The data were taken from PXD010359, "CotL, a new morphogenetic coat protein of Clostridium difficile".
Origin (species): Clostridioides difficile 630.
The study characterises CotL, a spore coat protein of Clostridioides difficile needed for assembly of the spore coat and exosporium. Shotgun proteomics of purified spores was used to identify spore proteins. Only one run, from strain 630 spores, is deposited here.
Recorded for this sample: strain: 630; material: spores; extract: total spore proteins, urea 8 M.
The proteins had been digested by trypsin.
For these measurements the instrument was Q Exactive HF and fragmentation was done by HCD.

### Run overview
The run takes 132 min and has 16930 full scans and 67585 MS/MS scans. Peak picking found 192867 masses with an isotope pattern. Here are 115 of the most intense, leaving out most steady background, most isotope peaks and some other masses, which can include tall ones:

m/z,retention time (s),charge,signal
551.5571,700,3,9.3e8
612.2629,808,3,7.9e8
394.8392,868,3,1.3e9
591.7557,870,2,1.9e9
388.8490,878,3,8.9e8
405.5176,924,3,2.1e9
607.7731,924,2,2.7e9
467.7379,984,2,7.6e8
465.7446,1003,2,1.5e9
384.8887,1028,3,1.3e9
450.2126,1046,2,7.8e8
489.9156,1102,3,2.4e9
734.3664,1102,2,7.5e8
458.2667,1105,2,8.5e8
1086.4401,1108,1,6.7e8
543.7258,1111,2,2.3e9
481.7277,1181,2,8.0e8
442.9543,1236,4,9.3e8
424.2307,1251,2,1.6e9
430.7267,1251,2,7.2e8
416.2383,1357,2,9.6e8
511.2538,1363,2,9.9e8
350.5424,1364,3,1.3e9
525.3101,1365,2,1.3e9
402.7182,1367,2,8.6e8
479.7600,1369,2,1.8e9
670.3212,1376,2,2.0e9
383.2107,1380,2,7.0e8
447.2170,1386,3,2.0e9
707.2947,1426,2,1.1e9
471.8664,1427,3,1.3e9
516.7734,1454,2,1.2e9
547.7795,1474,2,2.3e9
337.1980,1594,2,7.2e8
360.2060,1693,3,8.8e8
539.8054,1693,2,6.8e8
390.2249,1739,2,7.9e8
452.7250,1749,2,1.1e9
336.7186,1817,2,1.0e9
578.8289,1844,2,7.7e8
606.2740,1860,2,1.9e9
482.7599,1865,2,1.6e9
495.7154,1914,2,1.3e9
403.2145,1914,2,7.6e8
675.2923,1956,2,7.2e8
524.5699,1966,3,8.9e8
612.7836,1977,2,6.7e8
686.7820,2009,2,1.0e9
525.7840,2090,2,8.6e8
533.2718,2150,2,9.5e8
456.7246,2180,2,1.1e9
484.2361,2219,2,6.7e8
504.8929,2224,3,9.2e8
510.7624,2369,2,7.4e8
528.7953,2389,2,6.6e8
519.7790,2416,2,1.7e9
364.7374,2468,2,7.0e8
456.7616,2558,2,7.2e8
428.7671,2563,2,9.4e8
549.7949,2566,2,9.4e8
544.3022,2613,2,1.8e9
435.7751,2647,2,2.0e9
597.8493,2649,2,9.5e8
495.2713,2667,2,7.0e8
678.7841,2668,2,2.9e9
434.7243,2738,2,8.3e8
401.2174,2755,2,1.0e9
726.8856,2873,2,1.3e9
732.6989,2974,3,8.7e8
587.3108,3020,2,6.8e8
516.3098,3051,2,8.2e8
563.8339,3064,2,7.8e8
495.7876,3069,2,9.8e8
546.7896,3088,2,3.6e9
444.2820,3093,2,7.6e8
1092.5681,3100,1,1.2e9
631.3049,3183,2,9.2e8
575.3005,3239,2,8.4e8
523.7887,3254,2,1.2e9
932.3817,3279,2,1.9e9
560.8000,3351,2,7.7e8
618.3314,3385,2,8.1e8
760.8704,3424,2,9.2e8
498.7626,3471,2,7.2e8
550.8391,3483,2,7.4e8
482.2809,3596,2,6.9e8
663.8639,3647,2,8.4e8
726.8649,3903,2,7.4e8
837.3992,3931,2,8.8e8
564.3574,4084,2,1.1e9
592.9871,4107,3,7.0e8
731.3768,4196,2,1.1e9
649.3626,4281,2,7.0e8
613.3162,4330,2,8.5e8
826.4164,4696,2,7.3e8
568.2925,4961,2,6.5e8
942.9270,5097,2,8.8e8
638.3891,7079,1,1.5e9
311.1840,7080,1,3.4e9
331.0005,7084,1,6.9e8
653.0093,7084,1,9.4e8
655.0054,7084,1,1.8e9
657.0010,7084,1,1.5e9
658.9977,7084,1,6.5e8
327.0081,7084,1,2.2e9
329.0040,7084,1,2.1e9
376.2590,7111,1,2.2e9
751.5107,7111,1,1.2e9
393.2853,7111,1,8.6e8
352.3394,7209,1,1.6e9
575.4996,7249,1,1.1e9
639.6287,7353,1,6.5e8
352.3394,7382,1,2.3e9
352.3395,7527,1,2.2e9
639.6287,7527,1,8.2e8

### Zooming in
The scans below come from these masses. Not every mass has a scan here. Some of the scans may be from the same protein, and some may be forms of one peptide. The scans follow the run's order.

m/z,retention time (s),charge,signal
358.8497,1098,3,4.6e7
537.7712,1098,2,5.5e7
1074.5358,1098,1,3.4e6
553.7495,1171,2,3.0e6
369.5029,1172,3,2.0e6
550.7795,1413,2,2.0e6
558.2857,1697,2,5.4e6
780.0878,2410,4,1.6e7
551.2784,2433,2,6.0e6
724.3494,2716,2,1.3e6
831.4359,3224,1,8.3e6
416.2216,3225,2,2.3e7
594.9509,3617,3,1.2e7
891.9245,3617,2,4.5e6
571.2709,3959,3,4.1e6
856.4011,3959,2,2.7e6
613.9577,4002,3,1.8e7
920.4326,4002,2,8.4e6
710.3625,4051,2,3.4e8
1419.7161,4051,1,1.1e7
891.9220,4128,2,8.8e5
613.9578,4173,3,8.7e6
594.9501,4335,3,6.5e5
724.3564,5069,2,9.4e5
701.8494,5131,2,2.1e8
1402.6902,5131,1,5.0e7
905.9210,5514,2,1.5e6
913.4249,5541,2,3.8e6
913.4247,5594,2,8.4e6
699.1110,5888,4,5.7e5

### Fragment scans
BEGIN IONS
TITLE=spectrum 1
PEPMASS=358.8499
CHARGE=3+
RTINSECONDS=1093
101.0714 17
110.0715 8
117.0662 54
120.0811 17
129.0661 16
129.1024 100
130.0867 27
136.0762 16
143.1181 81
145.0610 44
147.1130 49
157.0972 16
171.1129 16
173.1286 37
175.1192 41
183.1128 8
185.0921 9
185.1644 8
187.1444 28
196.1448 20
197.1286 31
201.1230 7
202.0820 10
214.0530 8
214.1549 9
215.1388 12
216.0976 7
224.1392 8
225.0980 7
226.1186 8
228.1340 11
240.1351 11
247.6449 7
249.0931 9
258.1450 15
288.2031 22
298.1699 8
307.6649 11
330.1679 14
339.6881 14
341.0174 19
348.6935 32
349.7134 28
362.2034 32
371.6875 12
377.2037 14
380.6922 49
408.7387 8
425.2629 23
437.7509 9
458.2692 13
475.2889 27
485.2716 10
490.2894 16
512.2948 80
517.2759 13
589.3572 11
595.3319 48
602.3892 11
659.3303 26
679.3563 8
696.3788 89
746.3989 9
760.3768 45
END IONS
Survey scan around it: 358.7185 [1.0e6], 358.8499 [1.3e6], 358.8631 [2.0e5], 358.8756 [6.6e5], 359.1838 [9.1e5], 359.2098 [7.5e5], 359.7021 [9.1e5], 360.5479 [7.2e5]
Annotation:
  175.1192 y1
  288.2031 y2
  425.2629 y3
  512.2948 y4
  659.3303 y5
  330.1679 y5^2
  760.3768 y6
  380.6922 y6^2
  145.0610 b2
  202.0820 b3
  247.6449 y4-H2O^2
  595.3319 y5-CH4SO
  298.1699 y5-CH4SO^2
  696.3788 y6-CH4SO
  348.6935 y6-CH4SO^2
  371.6875 y6-H2O^2
  117.0662 a2
  228.1340 internal GGI
  110.0715 H immonium
Interpretation: SGGITM[Oxidation]SHLR [firm, 99%]

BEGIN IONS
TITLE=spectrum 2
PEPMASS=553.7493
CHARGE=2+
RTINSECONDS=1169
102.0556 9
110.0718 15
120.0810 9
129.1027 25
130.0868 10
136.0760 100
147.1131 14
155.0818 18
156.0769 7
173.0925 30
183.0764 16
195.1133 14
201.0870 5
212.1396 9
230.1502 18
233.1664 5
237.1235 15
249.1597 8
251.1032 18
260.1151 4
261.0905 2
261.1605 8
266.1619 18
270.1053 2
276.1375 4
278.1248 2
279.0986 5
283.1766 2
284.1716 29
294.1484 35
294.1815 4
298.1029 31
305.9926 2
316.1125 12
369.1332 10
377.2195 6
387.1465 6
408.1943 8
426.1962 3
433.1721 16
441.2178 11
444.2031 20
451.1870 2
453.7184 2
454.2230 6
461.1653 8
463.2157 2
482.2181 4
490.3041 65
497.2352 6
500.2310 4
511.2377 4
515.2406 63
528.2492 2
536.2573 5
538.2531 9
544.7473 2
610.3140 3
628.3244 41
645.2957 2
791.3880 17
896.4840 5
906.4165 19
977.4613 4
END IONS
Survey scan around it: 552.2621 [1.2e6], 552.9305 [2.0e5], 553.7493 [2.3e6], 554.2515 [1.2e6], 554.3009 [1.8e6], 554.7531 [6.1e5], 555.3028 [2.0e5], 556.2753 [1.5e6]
Annotation:
  147.1131 y1
  284.1716 y2
  444.2031 y3
  515.2406 y4
  628.3244 y5
  791.3880 y6
  906.4165 y7
  977.4613 y8
  201.0870 b2
  316.1125 b3
  129.1027 y1-H2O
  130.0868 y1-NH3
  266.1619 y2-H2O
  183.0764 b2-H2O
  298.1029 b3-H2O
  461.1653 b4-H2O
  102.0556 a1
  173.0925 a2
  544.7473 parent-H2O^2
  251.1032 internal DY-CO
  279.0986 internal DY
  369.1332 internal AC[Carbamidomethyl]H
  482.2181 internal IAC[Carbamidomethyl]H
  110.0718 H immonium
  136.0760 Y immonium
Interpretation: EADYIAC[Carbamidomethyl]HK [firm, 99%]

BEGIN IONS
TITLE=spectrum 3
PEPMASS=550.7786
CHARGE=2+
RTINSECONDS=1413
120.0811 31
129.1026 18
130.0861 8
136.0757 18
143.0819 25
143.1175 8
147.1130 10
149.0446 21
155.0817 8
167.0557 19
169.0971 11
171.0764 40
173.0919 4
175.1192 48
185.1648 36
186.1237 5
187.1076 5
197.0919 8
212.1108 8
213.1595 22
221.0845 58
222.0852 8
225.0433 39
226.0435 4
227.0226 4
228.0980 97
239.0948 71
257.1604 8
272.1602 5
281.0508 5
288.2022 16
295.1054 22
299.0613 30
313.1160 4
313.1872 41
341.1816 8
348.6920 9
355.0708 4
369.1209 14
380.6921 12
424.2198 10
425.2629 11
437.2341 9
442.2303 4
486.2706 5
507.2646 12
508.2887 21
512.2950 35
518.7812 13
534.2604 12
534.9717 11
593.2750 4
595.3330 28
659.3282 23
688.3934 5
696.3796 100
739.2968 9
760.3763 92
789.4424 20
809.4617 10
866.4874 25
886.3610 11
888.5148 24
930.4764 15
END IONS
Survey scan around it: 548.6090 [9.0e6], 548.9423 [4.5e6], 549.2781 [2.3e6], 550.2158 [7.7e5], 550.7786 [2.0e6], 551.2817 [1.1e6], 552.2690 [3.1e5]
Compared with scan 1, this peptide measures about 26.01 Da heavier. Recurring here: that scan's y1, y2, y3, y4, y5, y6 and y6^2. Moved by the same mass: scan 1's b2 to 171.0764, b3 to 228.0980.
Annotation:
  175.1192 y1
  288.2022 y2
  425.2629 y3
  512.2950 y4
  659.3282 y5
  760.3763 y6
  380.6921 y6^2
  437.2341 y7^2
  930.4764 y8
  171.0764 b2
  228.0980 b3
  341.1816 b4
  442.2303 b5
  595.3330 y5-CH4SO
  696.3796 y6-CH4SO
  348.6920 y6-CH4SO^2
  809.4617 y7-CH4SO
  866.4874 y8-CH4SO
  424.2198 b5-H2O
  143.0819 a2
  313.1872 a4
  518.7812 parent-CH4SO^2
  272.1602 internal GIT
Interpretation: [Delta:H(2)C(2)]-SGGITM[Oxidation]SHLR [tentative, 50%]

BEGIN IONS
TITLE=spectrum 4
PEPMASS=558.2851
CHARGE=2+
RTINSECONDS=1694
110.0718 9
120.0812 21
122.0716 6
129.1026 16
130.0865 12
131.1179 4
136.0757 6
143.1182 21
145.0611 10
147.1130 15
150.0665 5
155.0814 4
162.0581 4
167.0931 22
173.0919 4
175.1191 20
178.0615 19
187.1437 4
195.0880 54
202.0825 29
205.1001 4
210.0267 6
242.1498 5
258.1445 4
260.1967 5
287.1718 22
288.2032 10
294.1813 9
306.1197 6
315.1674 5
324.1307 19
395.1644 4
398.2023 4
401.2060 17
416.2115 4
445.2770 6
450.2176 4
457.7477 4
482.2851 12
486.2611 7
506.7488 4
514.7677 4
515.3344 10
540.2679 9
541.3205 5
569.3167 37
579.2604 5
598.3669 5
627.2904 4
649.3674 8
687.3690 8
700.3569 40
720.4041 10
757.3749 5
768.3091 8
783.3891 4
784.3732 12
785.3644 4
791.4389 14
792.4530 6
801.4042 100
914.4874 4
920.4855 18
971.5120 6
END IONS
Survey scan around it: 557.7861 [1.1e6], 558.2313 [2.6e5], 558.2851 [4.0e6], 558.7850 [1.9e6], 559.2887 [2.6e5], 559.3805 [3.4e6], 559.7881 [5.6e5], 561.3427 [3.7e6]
Compared with scan 1, the neutral mass is about 41.03 Da heavier. Recurring here: that scan's b2, b3, y1 and y2. Shifted by that mass, divided by the ion's charge: scan 1's y5 to 700.3569, y6 to 801.4042, y6^2 to 401.2060.
Annotation:
  175.1191 y1
  288.2032 y2
  482.2851 y3
  569.3167 y4
  700.3569 y5
  801.4042 y6
  401.2060 y6^2
  914.4874 y7
  457.7477 y7^2
  971.5120 y8
  486.2611 y8^2
  514.7677 y9^2
  145.0611 b2
  202.0825 b3
  315.1674 b4
  416.2115 b5
  783.3891 y6-H2O
  784.3732 y6-NH3
  398.2023 b5-H2O
  287.1718 a4
  110.0718 H immonium
Interpretation: SGGITMSH[Carbamidomethyl]LR [good, 90%]

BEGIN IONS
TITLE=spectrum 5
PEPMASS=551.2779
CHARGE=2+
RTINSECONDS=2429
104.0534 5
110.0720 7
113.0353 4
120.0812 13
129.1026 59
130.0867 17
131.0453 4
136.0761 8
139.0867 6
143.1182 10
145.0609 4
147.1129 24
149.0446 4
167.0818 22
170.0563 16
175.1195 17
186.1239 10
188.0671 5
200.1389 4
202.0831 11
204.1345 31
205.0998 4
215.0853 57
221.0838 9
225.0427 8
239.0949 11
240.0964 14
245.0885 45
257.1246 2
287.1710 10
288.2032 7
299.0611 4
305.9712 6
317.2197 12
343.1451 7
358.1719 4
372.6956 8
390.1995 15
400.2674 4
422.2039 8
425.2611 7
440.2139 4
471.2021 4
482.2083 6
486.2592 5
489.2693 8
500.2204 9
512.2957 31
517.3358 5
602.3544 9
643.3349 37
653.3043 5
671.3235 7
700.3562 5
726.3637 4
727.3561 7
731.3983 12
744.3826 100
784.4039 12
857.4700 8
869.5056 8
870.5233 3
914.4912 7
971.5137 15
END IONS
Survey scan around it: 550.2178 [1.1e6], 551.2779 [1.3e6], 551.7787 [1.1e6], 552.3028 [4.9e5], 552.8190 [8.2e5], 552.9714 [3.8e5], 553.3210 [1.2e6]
Relative to scan 4, the neutral mass is about 14.01 Da lighter. The peaks in common include scan 4's y1 and y2. Moved by the same mass: scan 4's b2 to 131.0453 (b1 here), b3 to 188.0671 (b2 here).
Annotation:
  175.1195 y1
  288.2032 y2
  425.2611 y3
  512.2957 y4
  643.3349 y5
  744.3826 y6
  372.6956 y6^2
  857.4700 y7
  914.4912 y8
  971.5137 y9
  486.2592 y9^2
  131.0453 b1
  188.0671 b2
  245.0885 b3
  358.1719 b4
  727.3561 y6-NH3
  170.0563 b2-H2O
  104.0534 M immonium
  110.0720 H immonium
Interpretation: [Carbamyl]-SGGITMSHLR [good, 90%]

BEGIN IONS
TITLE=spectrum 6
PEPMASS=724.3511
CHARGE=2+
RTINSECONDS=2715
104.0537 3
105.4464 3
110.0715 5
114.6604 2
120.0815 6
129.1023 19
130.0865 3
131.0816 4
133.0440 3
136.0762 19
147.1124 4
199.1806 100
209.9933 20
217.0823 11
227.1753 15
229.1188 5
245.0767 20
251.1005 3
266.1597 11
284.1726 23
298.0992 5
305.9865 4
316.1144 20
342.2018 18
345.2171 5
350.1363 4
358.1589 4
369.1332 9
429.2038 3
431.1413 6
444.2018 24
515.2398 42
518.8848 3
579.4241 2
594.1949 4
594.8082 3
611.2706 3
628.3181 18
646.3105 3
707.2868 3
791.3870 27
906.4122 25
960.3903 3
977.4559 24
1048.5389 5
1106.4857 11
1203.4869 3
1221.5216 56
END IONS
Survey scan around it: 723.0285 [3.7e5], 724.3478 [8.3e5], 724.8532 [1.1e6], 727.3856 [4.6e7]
Relative to scan 2, this peptide measures about 341.20 Da heavier. The peaks in common include that scan's y1, y2, y3, y4, y5, y6, y7 and y8.
Annotation:
  147.1124 y1
  284.1726 y2
  444.2018 y3
  515.2398 y4
  628.3181 y5
  791.3870 y6
  906.4122 y7
  977.4559 y8
  1106.4857 y9
  1221.5216 y10
  227.1753 b2
  342.2018 b3
  129.1023 y1-H2O
  130.0865 y1-NH3
  266.1597 y2-H2O
  199.1806 a2
  217.0823 internal DE-CO
  229.1188 internal ID
  245.0767 internal DE
  298.0992 internal C[Carbamidomethyl]H
  316.1144 internal DEA
  350.1363 internal ADY
  358.1589 internal IDE
  369.1332 internal AC[Carbamidomethyl]H
  431.1413 internal DEAD
  110.0715 H immonium
  133.0440 C(cam) immonium
  136.0762 Y immonium
Interpretation: LIDEADYIAC[Carbamidomethyl]HK [firm, 99%]

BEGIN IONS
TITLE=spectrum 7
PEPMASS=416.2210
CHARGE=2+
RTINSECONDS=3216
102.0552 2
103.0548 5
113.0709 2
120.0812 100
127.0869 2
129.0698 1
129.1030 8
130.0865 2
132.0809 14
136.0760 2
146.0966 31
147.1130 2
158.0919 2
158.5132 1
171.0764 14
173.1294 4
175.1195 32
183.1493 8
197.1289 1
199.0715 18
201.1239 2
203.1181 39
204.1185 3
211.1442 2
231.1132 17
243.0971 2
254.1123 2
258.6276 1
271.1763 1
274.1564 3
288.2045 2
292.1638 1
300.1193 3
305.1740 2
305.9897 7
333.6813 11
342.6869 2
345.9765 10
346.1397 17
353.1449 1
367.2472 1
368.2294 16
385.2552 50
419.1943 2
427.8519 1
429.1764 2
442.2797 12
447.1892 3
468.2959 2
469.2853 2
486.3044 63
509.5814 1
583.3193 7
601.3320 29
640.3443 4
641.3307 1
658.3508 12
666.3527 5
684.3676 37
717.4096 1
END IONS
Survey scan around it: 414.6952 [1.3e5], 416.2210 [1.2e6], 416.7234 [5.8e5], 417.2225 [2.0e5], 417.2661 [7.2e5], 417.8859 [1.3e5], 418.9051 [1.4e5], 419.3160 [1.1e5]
Annotation:
  175.1195 y1
  288.2045 y2
  385.2552 y3
  486.3044 y4
  601.3320 y5
  658.3508 y6
  231.1132 b2
  346.1397 b3
  447.1892 b4
  158.0919 y1-NH3
  271.1763 y2-NH3
  367.2472 y3-H2O
  368.2294 y3-NH3
  468.2959 y4-H2O
  583.3193 y5-H2O
  292.1638 y5-H2O^2
  640.3443 y6-H2O
  641.3307 y6-NH3
  429.1764 b4-H2O
  146.0966 a1
  203.1181 a2
  419.1943 a4
  183.1493 internal PI-CO
  211.1442 internal PI
  120.0812 F immonium
Interpretation: [Delta:H(2)C(2)]-FGDTPIR [good, 90%]

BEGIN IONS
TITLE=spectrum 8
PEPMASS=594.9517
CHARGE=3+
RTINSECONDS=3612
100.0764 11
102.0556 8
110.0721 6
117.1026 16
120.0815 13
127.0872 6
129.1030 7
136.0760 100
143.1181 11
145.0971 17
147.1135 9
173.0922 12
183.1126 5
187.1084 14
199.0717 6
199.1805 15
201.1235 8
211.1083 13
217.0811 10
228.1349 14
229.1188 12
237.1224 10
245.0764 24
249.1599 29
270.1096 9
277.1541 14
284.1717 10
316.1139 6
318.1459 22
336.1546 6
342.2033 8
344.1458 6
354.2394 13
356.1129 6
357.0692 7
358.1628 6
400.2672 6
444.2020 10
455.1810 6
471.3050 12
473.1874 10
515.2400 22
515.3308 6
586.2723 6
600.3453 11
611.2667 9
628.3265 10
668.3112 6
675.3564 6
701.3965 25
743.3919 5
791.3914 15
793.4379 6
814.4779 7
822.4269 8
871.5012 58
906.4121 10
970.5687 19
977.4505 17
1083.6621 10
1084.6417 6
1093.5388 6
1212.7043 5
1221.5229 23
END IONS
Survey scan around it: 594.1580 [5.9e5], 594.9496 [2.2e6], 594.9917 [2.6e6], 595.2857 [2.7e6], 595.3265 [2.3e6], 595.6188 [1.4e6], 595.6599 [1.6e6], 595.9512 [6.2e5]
Compared with scan 6, this peptide measures about 335.15 Da heavier. Shared peaks include scan 6's y2, y3, y4, y5, y6, y7, y8 and y10.
Annotation:
  147.1135 y1
  284.1717 y2
  444.2020 y3
  515.2400 y4
  628.3265 y5
  791.3914 y6
  906.4121 y7
  977.4505 y8
  1221.5229 y10
  611.2667 y10^2
  173.0922 b2
  336.1546 b3
  129.1030 y1-H2O
  318.1459 b3-H2O
  145.0971 a2
  316.1139 internal DEA
  342.2033 internal LID
  358.1628 internal IDE
  102.0556 E immonium
  110.0721 H immonium
  136.0760 Y immonium
Interpretation: ATYLIDEADYIAC[Carbamidomethyl]HK [firm, 99%]

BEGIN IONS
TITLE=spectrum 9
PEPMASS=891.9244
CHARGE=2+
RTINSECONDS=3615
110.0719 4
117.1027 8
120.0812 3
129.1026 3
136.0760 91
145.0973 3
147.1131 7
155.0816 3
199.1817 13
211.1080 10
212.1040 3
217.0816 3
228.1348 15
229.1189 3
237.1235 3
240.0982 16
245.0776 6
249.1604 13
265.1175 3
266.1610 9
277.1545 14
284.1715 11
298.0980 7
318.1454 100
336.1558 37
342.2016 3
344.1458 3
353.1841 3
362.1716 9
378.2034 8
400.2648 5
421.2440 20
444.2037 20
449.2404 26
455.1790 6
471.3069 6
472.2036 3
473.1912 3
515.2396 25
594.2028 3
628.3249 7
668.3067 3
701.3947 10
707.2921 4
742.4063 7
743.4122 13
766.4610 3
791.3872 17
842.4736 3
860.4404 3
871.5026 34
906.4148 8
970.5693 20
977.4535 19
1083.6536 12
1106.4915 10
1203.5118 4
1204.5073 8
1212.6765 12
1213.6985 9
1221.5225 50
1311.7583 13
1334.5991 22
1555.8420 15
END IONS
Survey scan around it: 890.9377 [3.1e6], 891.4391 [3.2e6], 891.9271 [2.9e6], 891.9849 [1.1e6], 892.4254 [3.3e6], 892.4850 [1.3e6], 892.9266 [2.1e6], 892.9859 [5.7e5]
The same neutral mass as scan 8, in a different charge state and at about the same time. The peaks in common include that scan's y2, y3, y4, y5, y6, y7, y8 and y10.
Annotation:
  147.1131 y1
  284.1715 y2
  444.2037 y3
  515.2396 y4
  628.3249 y5
  791.3872 y6
  906.4148 y7
  977.4535 y8
  1106.4915 y9
  1221.5225 y10
  1334.5991 y11
  336.1558 b3
  449.2404 b4
  129.1026 y1-H2O
  266.1610 y2-H2O
  1203.5118 y10-H2O
  155.0816 b2-H2O
  318.1454 b3-H2O
  145.0973 a2
  421.2440 a4
  217.0816 internal DE-CO
  229.1189 internal ID
  237.1235 internal TY-CO
  245.0776 internal DE
  249.1604 internal YL-CO
  265.1175 internal TY
  277.1545 internal YL
  298.0980 internal C[Carbamidomethyl]H
  342.2016 internal LID
  378.2034 internal TYL
  110.0719 H immonium
  136.0760 Y immonium
Interpretation: ATYLIDEADYIAC[Carbamidomethyl]HK [firm, 99%]

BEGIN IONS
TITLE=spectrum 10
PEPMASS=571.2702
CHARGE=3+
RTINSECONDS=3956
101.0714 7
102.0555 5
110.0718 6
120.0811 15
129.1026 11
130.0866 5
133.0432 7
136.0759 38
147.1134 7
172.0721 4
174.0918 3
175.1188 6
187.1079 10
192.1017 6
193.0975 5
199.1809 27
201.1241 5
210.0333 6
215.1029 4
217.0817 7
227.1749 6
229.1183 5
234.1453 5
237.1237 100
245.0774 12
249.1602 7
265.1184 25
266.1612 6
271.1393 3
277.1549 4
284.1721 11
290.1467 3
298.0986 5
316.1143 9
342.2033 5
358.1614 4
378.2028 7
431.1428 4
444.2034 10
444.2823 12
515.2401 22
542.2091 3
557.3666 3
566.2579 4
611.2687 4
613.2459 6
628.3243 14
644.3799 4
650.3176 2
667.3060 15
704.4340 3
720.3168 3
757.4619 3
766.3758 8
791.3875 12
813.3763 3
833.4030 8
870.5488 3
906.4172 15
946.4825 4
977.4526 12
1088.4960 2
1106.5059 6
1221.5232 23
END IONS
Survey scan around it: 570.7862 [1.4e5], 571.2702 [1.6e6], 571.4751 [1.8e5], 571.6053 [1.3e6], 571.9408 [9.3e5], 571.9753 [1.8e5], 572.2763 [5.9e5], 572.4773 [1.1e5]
Against scan 8, this peptide measures about 71.04 Da lighter. The peaks in common include scan 8's y3, y4, y5, y6, y7, y8, y10 and y10^2. Shifted by that mass: scan 8's b3 to 265.1184 (b2 here).
Annotation:
  147.1134 y1
  284.1721 y2
  444.2034 y3
  515.2401 y4
  628.3243 y5
  791.3875 y6
  906.4172 y7
  977.4526 y8
  1221.5232 y10
  611.2687 y10^2
  265.1184 b2
  378.2028 b3
  129.1026 y1-H2O
  130.0866 y1-NH3
  266.1612 y2-H2O
  237.1237 a2
  199.1809 internal LI-CO
  201.1241 internal ID-CO
  217.0817 internal DE-CO
  227.1749 internal LI
  229.1183 internal ID
  245.0774 internal DE
  249.1602 internal YL-CO
  277.1549 internal YL
  298.0986 internal C[Carbamidomethyl]H
  316.1143 internal DEA
  342.2033 internal LID
  358.1614 internal IDE
  431.1428 internal DEAD
  102.0555 E immonium
  110.0718 H immonium
  133.0432 C(cam) immonium
  136.0759 Y immonium
Interpretation: TYLIDEADYIAC[Carbamidomethyl]HK [firm, 99%]

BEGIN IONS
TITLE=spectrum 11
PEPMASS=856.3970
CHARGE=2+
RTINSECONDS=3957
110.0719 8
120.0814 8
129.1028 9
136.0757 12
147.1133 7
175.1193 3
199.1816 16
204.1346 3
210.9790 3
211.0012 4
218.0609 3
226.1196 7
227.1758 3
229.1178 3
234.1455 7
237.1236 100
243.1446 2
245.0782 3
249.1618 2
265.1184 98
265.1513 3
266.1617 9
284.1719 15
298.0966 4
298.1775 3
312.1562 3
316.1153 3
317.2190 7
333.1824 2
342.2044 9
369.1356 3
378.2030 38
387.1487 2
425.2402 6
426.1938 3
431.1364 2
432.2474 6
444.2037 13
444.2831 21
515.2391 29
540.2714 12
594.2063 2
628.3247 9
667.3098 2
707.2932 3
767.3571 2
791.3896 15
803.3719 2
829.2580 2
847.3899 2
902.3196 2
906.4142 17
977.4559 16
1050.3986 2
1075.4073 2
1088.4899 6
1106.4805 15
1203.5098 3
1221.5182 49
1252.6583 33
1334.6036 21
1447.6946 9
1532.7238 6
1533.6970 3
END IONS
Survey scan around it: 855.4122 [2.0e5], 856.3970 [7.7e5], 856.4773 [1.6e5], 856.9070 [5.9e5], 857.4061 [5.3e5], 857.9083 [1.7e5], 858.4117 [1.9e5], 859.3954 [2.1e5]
The same neutral mass as scan 10, at another charge and at about the same time. Recurring here: scan 10's y2, y3, y4, y5, y6, y7, y8 and y10.
Annotation:
  147.1133 y1
  284.1719 y2
  444.2037 y3
  515.2391 y4
  628.3247 y5
  791.3896 y6
  906.4142 y7
  977.4559 y8
  1221.5182 y10
  1334.6036 y11
  1447.6946 y12
  265.1184 b2
  378.2030 b3
  129.1028 y1-H2O
  266.1617 y2-H2O
  426.1938 y3-H2O
  1088.4899 y9-H2O
  1203.5098 y10-H2O
  237.1236 a2
  847.3899 parent-H2O^2
  199.1816 internal LI-CO
  227.1758 internal LI
  229.1178 internal ID
  245.0782 internal DE
  298.0966 internal C[Carbamidomethyl]H
  316.1153 internal DEA
  342.2044 internal LID
  369.1356 internal AC[Carbamidomethyl]H
  110.0719 H immonium
  136.0757 Y immonium
Interpretation: TYLIDEADYIAC[Carbamidomethyl]HK [good, 90%]

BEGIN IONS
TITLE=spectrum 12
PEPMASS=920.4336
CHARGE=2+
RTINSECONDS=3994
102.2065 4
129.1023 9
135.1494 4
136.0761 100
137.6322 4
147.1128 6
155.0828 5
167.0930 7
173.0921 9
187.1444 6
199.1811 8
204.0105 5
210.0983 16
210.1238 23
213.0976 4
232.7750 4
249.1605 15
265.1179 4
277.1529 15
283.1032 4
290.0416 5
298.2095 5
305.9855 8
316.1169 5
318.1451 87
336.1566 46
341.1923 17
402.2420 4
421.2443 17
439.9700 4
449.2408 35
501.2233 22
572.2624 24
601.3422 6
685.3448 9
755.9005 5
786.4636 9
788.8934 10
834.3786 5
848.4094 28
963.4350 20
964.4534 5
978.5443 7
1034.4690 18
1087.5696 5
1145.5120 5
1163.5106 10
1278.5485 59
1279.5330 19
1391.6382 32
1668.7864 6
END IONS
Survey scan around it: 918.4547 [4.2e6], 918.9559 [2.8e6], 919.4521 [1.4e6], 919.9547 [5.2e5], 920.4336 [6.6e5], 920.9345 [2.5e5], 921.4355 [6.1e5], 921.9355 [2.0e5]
Compared with scan 9, the neutral mass is about 57.02 Da heavier. Shared peaks include scan 9's b3, b4 and y1. Shifted by that mass: that scan's y2 to 341.1923, y3 to 501.2233, y4 to 572.2624, y5 to 685.3448, y6 to 848.4094.
Annotation:
  147.1128 y1
  341.1923 y2
  501.2233 y3
  572.2624 y4
  685.3448 y5
  848.4094 y6
  963.4350 y7
  1034.4690 y8
  1163.5106 y9
  1278.5485 y10
  1391.6382 y11
  834.3786 y13^2
  173.0921 b2
  336.1566 b3
  449.2408 b4
  129.1023 y1-H2O
  1145.5120 y9-H2O
  155.0828 b2-H2O
  318.1451 b3-H2O
  421.2443 a4
  249.1605 internal YL-CO
  265.1179 internal TY
  277.1529 internal YL
  136.0761 Y immonium
Interpretation: ATYLIDEADYIAC[Carbamidomethyl]H[Carbamidomethyl]K [good, 90%]

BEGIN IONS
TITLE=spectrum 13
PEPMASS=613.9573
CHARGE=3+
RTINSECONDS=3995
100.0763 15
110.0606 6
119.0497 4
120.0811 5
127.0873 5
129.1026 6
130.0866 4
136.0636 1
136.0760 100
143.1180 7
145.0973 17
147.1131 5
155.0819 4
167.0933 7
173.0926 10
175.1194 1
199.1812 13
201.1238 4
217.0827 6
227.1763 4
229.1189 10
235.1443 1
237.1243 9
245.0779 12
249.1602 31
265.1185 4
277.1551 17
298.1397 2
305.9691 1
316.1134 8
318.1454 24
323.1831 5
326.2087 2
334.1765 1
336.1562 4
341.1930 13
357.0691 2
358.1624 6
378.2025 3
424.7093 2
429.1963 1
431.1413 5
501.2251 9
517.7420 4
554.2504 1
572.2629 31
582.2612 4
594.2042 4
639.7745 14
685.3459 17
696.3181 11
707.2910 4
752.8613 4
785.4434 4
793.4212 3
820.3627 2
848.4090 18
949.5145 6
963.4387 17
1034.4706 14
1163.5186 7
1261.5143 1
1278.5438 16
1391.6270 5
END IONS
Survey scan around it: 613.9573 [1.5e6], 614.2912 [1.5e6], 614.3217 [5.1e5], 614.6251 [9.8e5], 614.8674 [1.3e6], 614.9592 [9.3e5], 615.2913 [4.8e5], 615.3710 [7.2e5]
The same neutral mass as scan 12, in a different charge state and at about the same time. The peaks in common include scan 12's y4, y5, y6, y7, y8, y9, y10 and y11.
Annotation:
  147.1131 y1
  341.1930 y2
  501.2251 y3
  572.2629 y4
  685.3459 y5
  848.4090 y6
  424.7093 y6^2
  963.4387 y7
  1034.4706 y8
  517.7420 y8^2
  1163.5186 y9
  582.2612 y9^2
  1278.5438 y10
  639.7745 y10^2
  1391.6270 y11
  696.3181 y11^2
  752.8613 y12^2
  173.0926 b2
  336.1562 b3
  129.1026 y1-H2O
  130.0866 y1-NH3
  323.1831 y2-H2O
  554.2504 y4-H2O
  1261.5143 y10-NH3
  155.0819 b2-H2O
  318.1454 b3-H2O
  145.0973 a2
  199.1812 internal LI-CO
  201.1238 internal ID-CO
  217.0827 internal DE-CO
  227.1763 internal LI
  229.1189 internal ID
  237.1243 internal TY-CO
  245.0779 internal DE
  249.1602 internal YL-CO
  265.1185 internal TY
  277.1551 internal YL
  316.1134 internal DEA
  358.1624 internal IDE
  378.2025 internal TYL
  429.1963 internal IDEA
  431.1413 internal DEAD
  136.0760 Y immonium
Interpretation: ATYLIDEADYIAC[Carbamidomethyl]H[Carbamidomethyl]K [good, 90%]

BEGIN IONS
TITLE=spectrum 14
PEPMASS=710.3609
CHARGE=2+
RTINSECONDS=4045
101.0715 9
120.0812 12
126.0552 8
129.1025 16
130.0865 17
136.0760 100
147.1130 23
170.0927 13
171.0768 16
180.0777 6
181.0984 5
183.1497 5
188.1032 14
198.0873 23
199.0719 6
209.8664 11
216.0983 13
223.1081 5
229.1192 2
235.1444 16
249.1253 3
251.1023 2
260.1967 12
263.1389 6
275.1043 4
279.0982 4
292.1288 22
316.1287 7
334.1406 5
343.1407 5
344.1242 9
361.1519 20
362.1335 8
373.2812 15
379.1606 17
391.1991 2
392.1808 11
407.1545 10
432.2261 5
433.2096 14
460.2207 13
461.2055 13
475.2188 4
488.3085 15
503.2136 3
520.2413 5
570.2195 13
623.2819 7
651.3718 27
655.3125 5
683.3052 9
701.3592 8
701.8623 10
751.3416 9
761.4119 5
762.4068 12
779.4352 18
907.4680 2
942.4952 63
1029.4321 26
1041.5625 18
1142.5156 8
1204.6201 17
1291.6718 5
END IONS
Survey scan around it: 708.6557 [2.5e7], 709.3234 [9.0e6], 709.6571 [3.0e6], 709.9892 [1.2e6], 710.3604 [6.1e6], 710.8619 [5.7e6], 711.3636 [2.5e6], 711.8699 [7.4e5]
Annotation:
  147.1130 y1
  260.1967 y2
  373.2812 y3
  488.3085 y4
  651.3718 y5
  779.4352 y6
  942.4952 y7
  1041.5625 y8
  1204.6201 y9
  216.0983 b2
  379.1606 b3
  129.1025 y1-H2O
  130.0865 y1-NH3
  762.4068 y6-NH3
  198.0873 b2-H2O
  199.0719 b2-NH3
  361.1519 b3-H2O
  362.1335 b3-NH3
  460.2207 b4-H2O
  461.2055 b4-NH3
  623.2819 b5-H2O
  751.3416 b6-H2O
  1029.4321 b8-H2O
  1142.5156 b9-H2O
  101.0715 a1
  188.1032 a2
  701.3592 parent-H2O^2
  223.1081 internal SY-CO
  229.1192 internal DL
  235.1444 internal YV-CO
  251.1023 internal SY
  263.1389 internal YV
  279.0982 internal YD
  292.1288 internal YQ
  391.1991 internal VYQ
  392.1808 internal YDL
  407.1545 internal QYD
  520.2413 internal QYDL
  570.2195 internal YQYD
  136.0760 Y immonium
  701.8623 parent-H2O^2 isotope
Interpretation: QSYVYQYDLLK [firm, 99%]

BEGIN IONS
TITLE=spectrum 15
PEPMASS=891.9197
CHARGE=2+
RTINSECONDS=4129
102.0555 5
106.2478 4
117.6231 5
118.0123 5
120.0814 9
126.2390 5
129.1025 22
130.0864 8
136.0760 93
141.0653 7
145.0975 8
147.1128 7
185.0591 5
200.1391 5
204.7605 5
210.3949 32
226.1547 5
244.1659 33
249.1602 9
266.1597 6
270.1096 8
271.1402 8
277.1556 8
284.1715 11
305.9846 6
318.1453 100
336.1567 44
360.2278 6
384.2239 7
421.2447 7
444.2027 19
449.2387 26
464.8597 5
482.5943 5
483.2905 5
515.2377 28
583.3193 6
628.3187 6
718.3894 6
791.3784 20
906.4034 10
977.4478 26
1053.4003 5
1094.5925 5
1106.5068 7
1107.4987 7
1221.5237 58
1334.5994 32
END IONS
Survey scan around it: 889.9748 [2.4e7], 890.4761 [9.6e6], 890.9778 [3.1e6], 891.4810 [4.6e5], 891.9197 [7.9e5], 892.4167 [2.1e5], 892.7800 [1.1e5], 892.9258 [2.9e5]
Same neutral mass as scan 8, in a different charge state, but 9 min later. Shared peaks include that scan's y2, y3, y4, y5, y6, y7, y8 and y10.
Annotation:
  147.1128 y1
  284.1715 y2
  444.2027 y3
  515.2377 y4
  628.3187 y5
  791.3784 y6
  906.4034 y7
  977.4478 y8
  1106.5068 y9
  1221.5237 y10
  1334.5994 y11
  336.1567 b3
  449.2387 b4
  129.1025 y1-H2O
  130.0864 y1-NH3
  266.1597 y2-H2O
  318.1453 b3-H2O
  145.0975 a2
  421.2447 a4
  249.1602 internal YL-CO
  277.1556 internal YL
  102.0555 E immonium
  136.0760 Y immonium
Interpretation: ATYLIDEADYIAC[Carbamidomethyl]HK [firm, 99%]

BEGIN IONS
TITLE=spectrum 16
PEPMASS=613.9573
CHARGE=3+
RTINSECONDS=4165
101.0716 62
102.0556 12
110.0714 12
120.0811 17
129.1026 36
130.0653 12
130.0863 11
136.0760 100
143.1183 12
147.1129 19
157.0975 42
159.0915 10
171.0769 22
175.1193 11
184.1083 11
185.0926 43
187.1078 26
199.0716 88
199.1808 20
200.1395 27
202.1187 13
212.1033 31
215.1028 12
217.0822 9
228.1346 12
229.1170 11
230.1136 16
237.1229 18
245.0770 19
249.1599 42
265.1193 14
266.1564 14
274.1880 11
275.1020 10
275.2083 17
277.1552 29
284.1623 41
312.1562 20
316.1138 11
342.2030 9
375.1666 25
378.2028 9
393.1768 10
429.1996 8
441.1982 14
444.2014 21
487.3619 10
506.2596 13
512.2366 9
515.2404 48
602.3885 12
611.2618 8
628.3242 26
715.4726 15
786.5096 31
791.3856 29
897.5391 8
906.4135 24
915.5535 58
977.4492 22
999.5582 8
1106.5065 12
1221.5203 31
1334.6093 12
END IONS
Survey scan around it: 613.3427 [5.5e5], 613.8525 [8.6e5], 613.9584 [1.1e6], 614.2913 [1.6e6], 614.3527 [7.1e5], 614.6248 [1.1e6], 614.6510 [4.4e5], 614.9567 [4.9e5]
Against scan 9, the neutral mass is about 57.02 Da heavier. Shared peaks include scan 9's y3, y4, y5, y6, y7, y8, y10 and y11. Moved by the same mass: scan 9's b3 to 393.1768, b4 to 506.2596.
Annotation:
  147.1129 y1
  444.2014 y3
  515.2404 y4
  628.3242 y5
  791.3856 y6
  906.4135 y7
  977.4492 y8
  1221.5203 y10
  611.2618 y10^2
  1334.6093 y11
  230.1136 b2
  393.1768 b3
  506.2596 b4
  129.1026 y1-H2O
  130.0863 y1-NH3
  212.1033 b2-H2O
  375.1666 b3-H2O
  101.0716 a1
  202.1187 a2
  316.1138 internal DEA
  342.2030 internal LID
  378.2028 internal TYL
  429.1996 internal IDEA
  102.0556 E immonium
  110.0714 H immonium
  136.0760 Y immonium
Interpretation: [Carbamidomethyl]-ATYLIDEADYIAC[Carbamidomethyl]HK [fair, 70%]

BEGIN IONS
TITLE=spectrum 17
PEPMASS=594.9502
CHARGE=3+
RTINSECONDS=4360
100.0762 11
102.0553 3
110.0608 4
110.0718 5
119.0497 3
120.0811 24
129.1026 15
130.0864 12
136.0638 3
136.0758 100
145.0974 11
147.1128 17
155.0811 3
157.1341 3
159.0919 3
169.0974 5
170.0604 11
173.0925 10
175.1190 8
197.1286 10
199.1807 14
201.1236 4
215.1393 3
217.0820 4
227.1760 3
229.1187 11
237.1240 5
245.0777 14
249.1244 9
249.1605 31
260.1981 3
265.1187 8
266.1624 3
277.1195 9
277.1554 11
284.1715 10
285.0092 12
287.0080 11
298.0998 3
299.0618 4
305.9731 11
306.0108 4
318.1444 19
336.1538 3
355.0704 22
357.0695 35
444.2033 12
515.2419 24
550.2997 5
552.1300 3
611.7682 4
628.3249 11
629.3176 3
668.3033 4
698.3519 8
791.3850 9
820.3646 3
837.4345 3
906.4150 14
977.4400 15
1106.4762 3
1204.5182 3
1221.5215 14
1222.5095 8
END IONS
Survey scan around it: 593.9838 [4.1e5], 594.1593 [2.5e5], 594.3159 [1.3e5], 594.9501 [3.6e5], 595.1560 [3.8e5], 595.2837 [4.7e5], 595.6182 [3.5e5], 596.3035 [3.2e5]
Same neutral mass as scan 15, at another charge, but 4 min later. Shared peaks include scan 15's y2, y3, y4, y5, y6, y7, y8 and y10.
Annotation:
  147.1128 y1
  284.1715 y2
  444.2033 y3
  515.2419 y4
  628.3249 y5
  791.3850 y6
  906.4150 y7
  977.4400 y8
  1221.5215 y10
  173.0925 b2
  336.1538 b3
  129.1026 y1-H2O
  130.0864 y1-NH3
  266.1624 y2-H2O
  155.0811 b2-H2O
  318.1444 b3-H2O
  145.0974 a2
  199.1807 internal LI-CO
  201.1236 internal ID-CO
  217.0820 internal DE-CO
  227.1760 internal LI
  229.1187 internal ID
  237.1240 internal TY-CO
  245.0777 internal DE
  249.1605 internal YL-CO
  265.1187 internal TY
  277.1554 internal YL
  102.0553 E immonium
  110.0718 H immonium
  136.0758 Y immonium
Interpretation: ATYLIDEADYIAC[Carbamidomethyl]HK [firm, 99%]

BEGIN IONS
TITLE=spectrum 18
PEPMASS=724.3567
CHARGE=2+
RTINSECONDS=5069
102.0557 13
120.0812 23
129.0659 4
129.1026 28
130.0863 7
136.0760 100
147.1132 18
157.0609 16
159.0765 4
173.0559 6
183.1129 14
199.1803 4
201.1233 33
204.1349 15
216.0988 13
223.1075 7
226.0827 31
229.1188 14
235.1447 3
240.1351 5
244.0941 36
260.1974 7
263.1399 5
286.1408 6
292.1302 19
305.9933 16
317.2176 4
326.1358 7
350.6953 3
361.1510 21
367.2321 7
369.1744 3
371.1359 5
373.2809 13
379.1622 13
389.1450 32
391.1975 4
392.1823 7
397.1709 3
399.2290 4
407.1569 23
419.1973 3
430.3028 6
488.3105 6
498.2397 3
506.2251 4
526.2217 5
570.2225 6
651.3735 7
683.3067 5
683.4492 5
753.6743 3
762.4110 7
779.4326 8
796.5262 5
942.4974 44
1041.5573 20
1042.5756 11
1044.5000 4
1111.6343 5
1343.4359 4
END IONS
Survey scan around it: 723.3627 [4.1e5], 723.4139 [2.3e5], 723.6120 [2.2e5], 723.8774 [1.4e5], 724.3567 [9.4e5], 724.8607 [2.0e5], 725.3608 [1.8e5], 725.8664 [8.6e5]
Compared with scan 14, this peptide measures about 27.99 Da heavier. Recurring here: that scan's y1, y2, y3, y4, y5, y6, y7 and y8. Shifted by that mass: scan 14's b2 to 244.0941, b3 to 407.1569.
Annotation:
  147.1132 y1
  260.1974 y2
  373.2809 y3
  488.3105 y4
  651.3735 y5
  779.4326 y6
  942.4974 y7
  1041.5573 y8
  157.0609 b1
  244.0941 b2
  407.1569 b3
  506.2251 b4
  129.1026 y1-H2O
  130.0863 y1-NH3
  762.4110 y6-NH3
  226.0827 b2-H2O
  389.1450 b3-H2O
  129.0659 a1
  216.0988 a2
  379.1622 a3
  201.1233 internal DL-CO
  229.1188 internal DL
  235.1447 internal YV-CO
  263.1399 internal YV
  292.1302 internal YQ
  391.1975 internal VYQ
  392.1823 internal YDL
  570.2225 internal YQYD
  136.0760 Y immonium
Interpretation: [Formyl]-QSYVYQYDLLK [good, 90%]

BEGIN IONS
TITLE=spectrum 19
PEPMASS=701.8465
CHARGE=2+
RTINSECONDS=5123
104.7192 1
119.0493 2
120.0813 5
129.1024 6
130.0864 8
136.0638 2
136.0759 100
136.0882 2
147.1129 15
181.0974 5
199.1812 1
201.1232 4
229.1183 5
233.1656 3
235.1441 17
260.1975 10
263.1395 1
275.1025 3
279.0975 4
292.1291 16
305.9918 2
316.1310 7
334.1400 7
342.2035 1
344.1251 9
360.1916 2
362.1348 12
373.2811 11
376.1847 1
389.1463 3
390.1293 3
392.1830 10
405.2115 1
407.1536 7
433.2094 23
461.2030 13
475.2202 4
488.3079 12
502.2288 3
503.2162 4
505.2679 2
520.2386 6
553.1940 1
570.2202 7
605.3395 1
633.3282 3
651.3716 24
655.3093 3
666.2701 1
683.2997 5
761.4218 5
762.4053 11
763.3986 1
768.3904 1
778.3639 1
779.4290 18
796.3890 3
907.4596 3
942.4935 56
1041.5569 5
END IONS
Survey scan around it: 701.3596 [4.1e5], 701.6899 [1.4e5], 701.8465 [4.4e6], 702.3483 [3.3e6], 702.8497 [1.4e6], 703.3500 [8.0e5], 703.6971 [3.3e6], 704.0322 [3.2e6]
Against scan 14, the neutral mass is about 17.03 Da lighter. Recurring here: that scan's y1, y2, y3, y4, y5, y6, y7 and y8. Moved by the same mass: that scan's b3 to 362.1348.
Annotation:
  147.1129 y1
  260.1975 y2
  373.2811 y3
  488.3079 y4
  651.3716 y5
  779.4290 y6
  942.4935 y7
  1041.5569 y8
  362.1348 b3
  461.2030 b4
  129.1024 y1-H2O
  130.0864 y1-NH3
  761.4218 y6-H2O
  762.4053 y6-NH3
  344.1251 b3-H2O
  334.1400 a3
  433.2094 a4
  201.1232 internal DL-CO
  229.1183 internal DL
  235.1441 internal YV-CO
  263.1395 internal YV
  279.0975 internal YD
  292.1291 internal YQ
  342.2035 internal DLL
  392.1830 internal YDL
  407.1536 internal QYD
  505.2679 internal YDLL
  520.2386 internal QYDL
  570.2202 internal YQYD
  136.0759 Y immonium
Interpretation: [Gln->pyro-Glu]-QSYVYQYDLLK [firm, 99%]

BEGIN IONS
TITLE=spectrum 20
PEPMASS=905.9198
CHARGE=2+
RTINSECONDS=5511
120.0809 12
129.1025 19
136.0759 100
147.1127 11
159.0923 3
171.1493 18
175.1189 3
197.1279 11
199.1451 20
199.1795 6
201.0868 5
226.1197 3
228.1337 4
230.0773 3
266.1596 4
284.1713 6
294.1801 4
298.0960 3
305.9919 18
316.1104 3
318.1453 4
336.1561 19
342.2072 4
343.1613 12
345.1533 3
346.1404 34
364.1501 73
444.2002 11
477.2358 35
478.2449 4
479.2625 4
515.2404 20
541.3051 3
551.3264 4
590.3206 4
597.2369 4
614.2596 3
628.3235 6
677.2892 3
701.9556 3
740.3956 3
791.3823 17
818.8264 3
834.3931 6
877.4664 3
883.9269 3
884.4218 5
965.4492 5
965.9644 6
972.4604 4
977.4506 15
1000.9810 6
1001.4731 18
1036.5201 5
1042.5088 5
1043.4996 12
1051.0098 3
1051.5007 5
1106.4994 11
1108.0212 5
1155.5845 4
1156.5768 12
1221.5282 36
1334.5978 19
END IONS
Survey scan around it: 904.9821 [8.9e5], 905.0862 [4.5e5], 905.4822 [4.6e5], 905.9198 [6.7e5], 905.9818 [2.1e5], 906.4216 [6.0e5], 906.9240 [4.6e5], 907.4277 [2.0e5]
Compared with scan 9, the neutral mass is about 27.99 Da heavier. The peaks in common include scan 9's y3, y4, y5, y6, y8, y9, y10 and y11. Shifted by that mass: scan 9's b3 to 364.1501, b4 to 477.2358.
Annotation:
  147.1127 y1
  284.1713 y2
  444.2002 y3
  515.2404 y4
  628.3235 y5
  791.3823 y6
  977.4506 y8
  1106.4994 y9
  1221.5282 y10
  1334.5978 y11
  201.0868 b2
  364.1501 b3
  477.2358 b4
  590.3206 b5
  834.3931 b7
  129.1025 y1-H2O
  266.1596 y2-H2O
  346.1404 b3-H2O
  336.1561 a3
  298.0960 internal C[Carbamidomethyl]H
  136.0759 Y immonium
Interpretation: [Formyl]-ATYLIDEADYIAC[Carbamidomethyl]HK [good, 90%]

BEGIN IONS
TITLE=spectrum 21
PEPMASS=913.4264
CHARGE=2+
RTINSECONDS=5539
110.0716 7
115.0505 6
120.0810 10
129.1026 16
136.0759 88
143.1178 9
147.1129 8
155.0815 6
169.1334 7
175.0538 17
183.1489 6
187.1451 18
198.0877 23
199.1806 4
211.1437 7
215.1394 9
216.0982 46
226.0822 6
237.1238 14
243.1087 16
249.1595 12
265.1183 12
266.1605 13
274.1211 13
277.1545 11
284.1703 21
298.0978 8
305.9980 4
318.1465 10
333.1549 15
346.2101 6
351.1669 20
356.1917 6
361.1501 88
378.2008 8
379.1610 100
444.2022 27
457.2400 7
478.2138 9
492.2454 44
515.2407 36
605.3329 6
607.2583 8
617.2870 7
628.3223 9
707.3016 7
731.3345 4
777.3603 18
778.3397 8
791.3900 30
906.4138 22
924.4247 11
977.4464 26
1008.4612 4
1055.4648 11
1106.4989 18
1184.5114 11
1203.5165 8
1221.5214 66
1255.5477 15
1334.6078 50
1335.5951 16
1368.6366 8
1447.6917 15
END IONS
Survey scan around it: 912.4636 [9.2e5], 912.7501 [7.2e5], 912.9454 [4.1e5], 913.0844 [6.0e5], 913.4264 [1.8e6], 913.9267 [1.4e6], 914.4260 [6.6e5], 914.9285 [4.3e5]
Relative to scan 9, the neutral mass is about 43.00 Da heavier. Recurring here: that scan's y4, y5, y6, y7, y8, y9, y10 and y11. Moved by the same mass: that scan's b3 to 379.1610, b4 to 492.2454.
Annotation:
  147.1129 y1
  284.1703 y2
  444.2022 y3
  515.2407 y4
  628.3223 y5
  791.3900 y6
  906.4138 y7
  977.4464 y8
  1106.4989 y9
  1221.5214 y10
  1334.6078 y11
  1447.6917 y12
  115.0505 b1
  216.0982 b2
  379.1610 b3
  492.2454 b4
  605.3329 b5
  129.1026 y1-H2O
  266.1605 y2-H2O
  1203.5165 y10-H2O
  198.0877 b2-H2O
  361.1501 b3-H2O
  351.1669 a3
  237.1238 internal TY-CO
  249.1595 internal YL-CO
  265.1183 internal TY
  277.1545 internal YL
  298.0978 internal C[Carbamidomethyl]H
  378.2008 internal TYL
  110.0716 H immonium
  136.0759 Y immonium
Interpretation: [Carbamyl]-ATYLIDEADYIAC[Carbamidomethyl]HK [good, 90%]

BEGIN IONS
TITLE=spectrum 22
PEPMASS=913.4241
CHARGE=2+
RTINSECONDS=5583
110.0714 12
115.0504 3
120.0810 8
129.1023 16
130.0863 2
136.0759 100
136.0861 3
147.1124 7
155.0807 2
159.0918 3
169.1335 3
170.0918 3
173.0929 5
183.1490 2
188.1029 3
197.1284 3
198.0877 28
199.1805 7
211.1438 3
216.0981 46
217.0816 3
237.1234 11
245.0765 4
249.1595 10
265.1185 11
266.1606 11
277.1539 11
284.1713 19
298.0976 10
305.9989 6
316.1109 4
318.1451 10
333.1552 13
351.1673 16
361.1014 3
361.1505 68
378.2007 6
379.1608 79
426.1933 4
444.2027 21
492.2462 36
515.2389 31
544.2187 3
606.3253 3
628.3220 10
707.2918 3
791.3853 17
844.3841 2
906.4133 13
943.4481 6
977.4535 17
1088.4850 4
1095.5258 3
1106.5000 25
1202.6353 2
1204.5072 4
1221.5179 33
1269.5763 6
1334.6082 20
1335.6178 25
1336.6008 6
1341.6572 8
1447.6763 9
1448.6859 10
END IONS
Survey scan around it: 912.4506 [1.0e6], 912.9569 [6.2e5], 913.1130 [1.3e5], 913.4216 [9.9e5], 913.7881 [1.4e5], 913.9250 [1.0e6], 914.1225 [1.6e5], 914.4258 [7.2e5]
Same precursor as scan 21. Recurring here: scan 21's y5, y6, y7, y8, y9, y10, y11 and y12.
Annotation:
  147.1124 y1
  284.1713 y2
  444.2027 y3
  515.2389 y4
  628.3220 y5
  791.3853 y6
  906.4133 y7
  977.4535 y8
  1106.5000 y9
  1221.5179 y10
  1334.6082 y11
  1447.6763 y12
  115.0504 b1
  216.0981 b2
  379.1608 b3
  492.2462 b4
  129.1023 y1-H2O
  130.0863 y1-NH3
  266.1606 y2-H2O
  426.1933 y3-H2O
  1088.4850 y9-H2O
  1204.5072 y10-NH3
  198.0877 b2-H2O
  361.1505 b3-H2O
  188.1029 a2
  351.1673 a3
  217.0816 internal DE-CO
  237.1234 internal TY-CO
  245.0765 internal DE
  249.1595 internal YL-CO
  265.1185 internal TY
  277.1539 internal YL
  298.0976 internal C[Carbamidomethyl]H
  316.1109 internal DEA
  378.2007 internal TYL
  110.0714 H immonium
  136.0759 Y immonium
  1335.6178 y11 isotope
  1448.6859 y12 isotope
Interpretation: [Carbamyl]-ATYLIDEADYIAC[Carbamidomethyl]HK [good, 90%]

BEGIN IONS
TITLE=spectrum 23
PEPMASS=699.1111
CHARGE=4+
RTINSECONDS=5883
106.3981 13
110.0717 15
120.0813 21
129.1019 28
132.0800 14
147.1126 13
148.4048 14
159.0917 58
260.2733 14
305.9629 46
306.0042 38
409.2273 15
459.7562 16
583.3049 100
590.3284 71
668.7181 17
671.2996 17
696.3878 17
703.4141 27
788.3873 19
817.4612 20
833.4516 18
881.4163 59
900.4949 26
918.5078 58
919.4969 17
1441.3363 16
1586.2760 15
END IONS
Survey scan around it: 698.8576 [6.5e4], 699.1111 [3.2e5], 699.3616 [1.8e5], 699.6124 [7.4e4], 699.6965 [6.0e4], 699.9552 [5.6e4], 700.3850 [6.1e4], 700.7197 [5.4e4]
Annotation:
  147.1126 y1
  583.3049 y5
  696.3878 y6
  833.4516 y7
  788.3873 y14^2
  881.4163 y15^2
  590.3284 b6
  703.4141 b7
  817.4612 b8
  409.2273 b8^2
  918.5078 b9
  459.7562 b9^2
  129.1019 y1-H2O
  900.4949 b9-H2O
  110.0717 H immonium
  120.0813 F immonium
  159.0917 W immonium
Interpretation: KGGTFVLNTIWDQAGLEEHLPAHMK selected as M+1 [good, 90%]

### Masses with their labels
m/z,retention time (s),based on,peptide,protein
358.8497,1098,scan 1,SGGITM[Oxidation]SHLR,pfo
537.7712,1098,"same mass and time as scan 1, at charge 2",SGGITM[Oxidation]SHLR,pfo
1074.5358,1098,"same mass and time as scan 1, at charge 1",SGGITM[Oxidation]SHLR,pfo
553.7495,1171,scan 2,EADYIAC[Carbamidomethyl]HK,pfo
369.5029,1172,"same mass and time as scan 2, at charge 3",EADYIAC[Carbamidomethyl]HK,pfo
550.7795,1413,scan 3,[Delta:H(2)C(2)]-SGGITM[Oxidation]SHLR (uncertain),"pfo, if the peptide is right"
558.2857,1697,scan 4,SGGITMSH[Carbamidomethyl]LR,pfo
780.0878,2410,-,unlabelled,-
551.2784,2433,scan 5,[Carbamyl]-SGGITMSHLR,pfo
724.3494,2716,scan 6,LIDEADYIAC[Carbamidomethyl]HK,pfo
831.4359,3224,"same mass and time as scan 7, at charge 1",[Delta:H(2)C(2)]-FGDTPIR,pfo
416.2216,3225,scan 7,[Delta:H(2)C(2)]-FGDTPIR,pfo
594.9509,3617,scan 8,ATYLIDEADYIAC[Carbamidomethyl]HK,pfo
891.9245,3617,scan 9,ATYLIDEADYIAC[Carbamidomethyl]HK,pfo
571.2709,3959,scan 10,TYLIDEADYIAC[Carbamidomethyl]HK,pfo
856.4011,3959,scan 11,TYLIDEADYIAC[Carbamidomethyl]HK,pfo
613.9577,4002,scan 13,ATYLIDEADYIAC[Carbamidomethyl]H[Carbamidomethyl]K,pfo
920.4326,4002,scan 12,ATYLIDEADYIAC[Carbamidomethyl]H[Carbamidomethyl]K,pfo
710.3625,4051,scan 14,QSYVYQYDLLK,pfo
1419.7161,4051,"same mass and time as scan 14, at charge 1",QSYVYQYDLLK,pfo
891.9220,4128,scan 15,ATYLIDEADYIAC[Carbamidomethyl]HK,pfo
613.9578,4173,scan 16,[Carbamidomethyl]-ATYLIDEADYIAC[Carbamidomethyl]HK (uncertain),"pfo, if the peptide is right"
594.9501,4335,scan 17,ATYLIDEADYIAC[Carbamidomethyl]HK,pfo
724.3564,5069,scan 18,[Formyl]-QSYVYQYDLLK,pfo
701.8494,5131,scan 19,[Gln->pyro-Glu]-QSYVYQYDLLK,pfo
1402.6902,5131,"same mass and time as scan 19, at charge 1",[Gln->pyro-Glu]-QSYVYQYDLLK,pfo
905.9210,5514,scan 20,[Formyl]-ATYLIDEADYIAC[Carbamidomethyl]HK,pfo
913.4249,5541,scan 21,[Carbamyl]-ATYLIDEADYIAC[Carbamidomethyl]HK,pfo
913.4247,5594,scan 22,[Carbamyl]-ATYLIDEADYIAC[Carbamidomethyl]HK,pfo
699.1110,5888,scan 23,KGGTFVLNTIWDQAGLEEHLPAHMK selected as M+1,pfo

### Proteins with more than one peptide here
- Scans 1, 2, 4, 5, 6, 7, 8, 9, 10, 11, 12, 13, 14, 15, 17, 18, 19, 20, 21, 22 and 23: 8 peptides of Pyruvate:ferredoxin oxidoreductase (pfo, Q183B6). These scans cover residues 459-501 and 505-529 of its 1179 residues. Scans 3 and 16 may belong here too.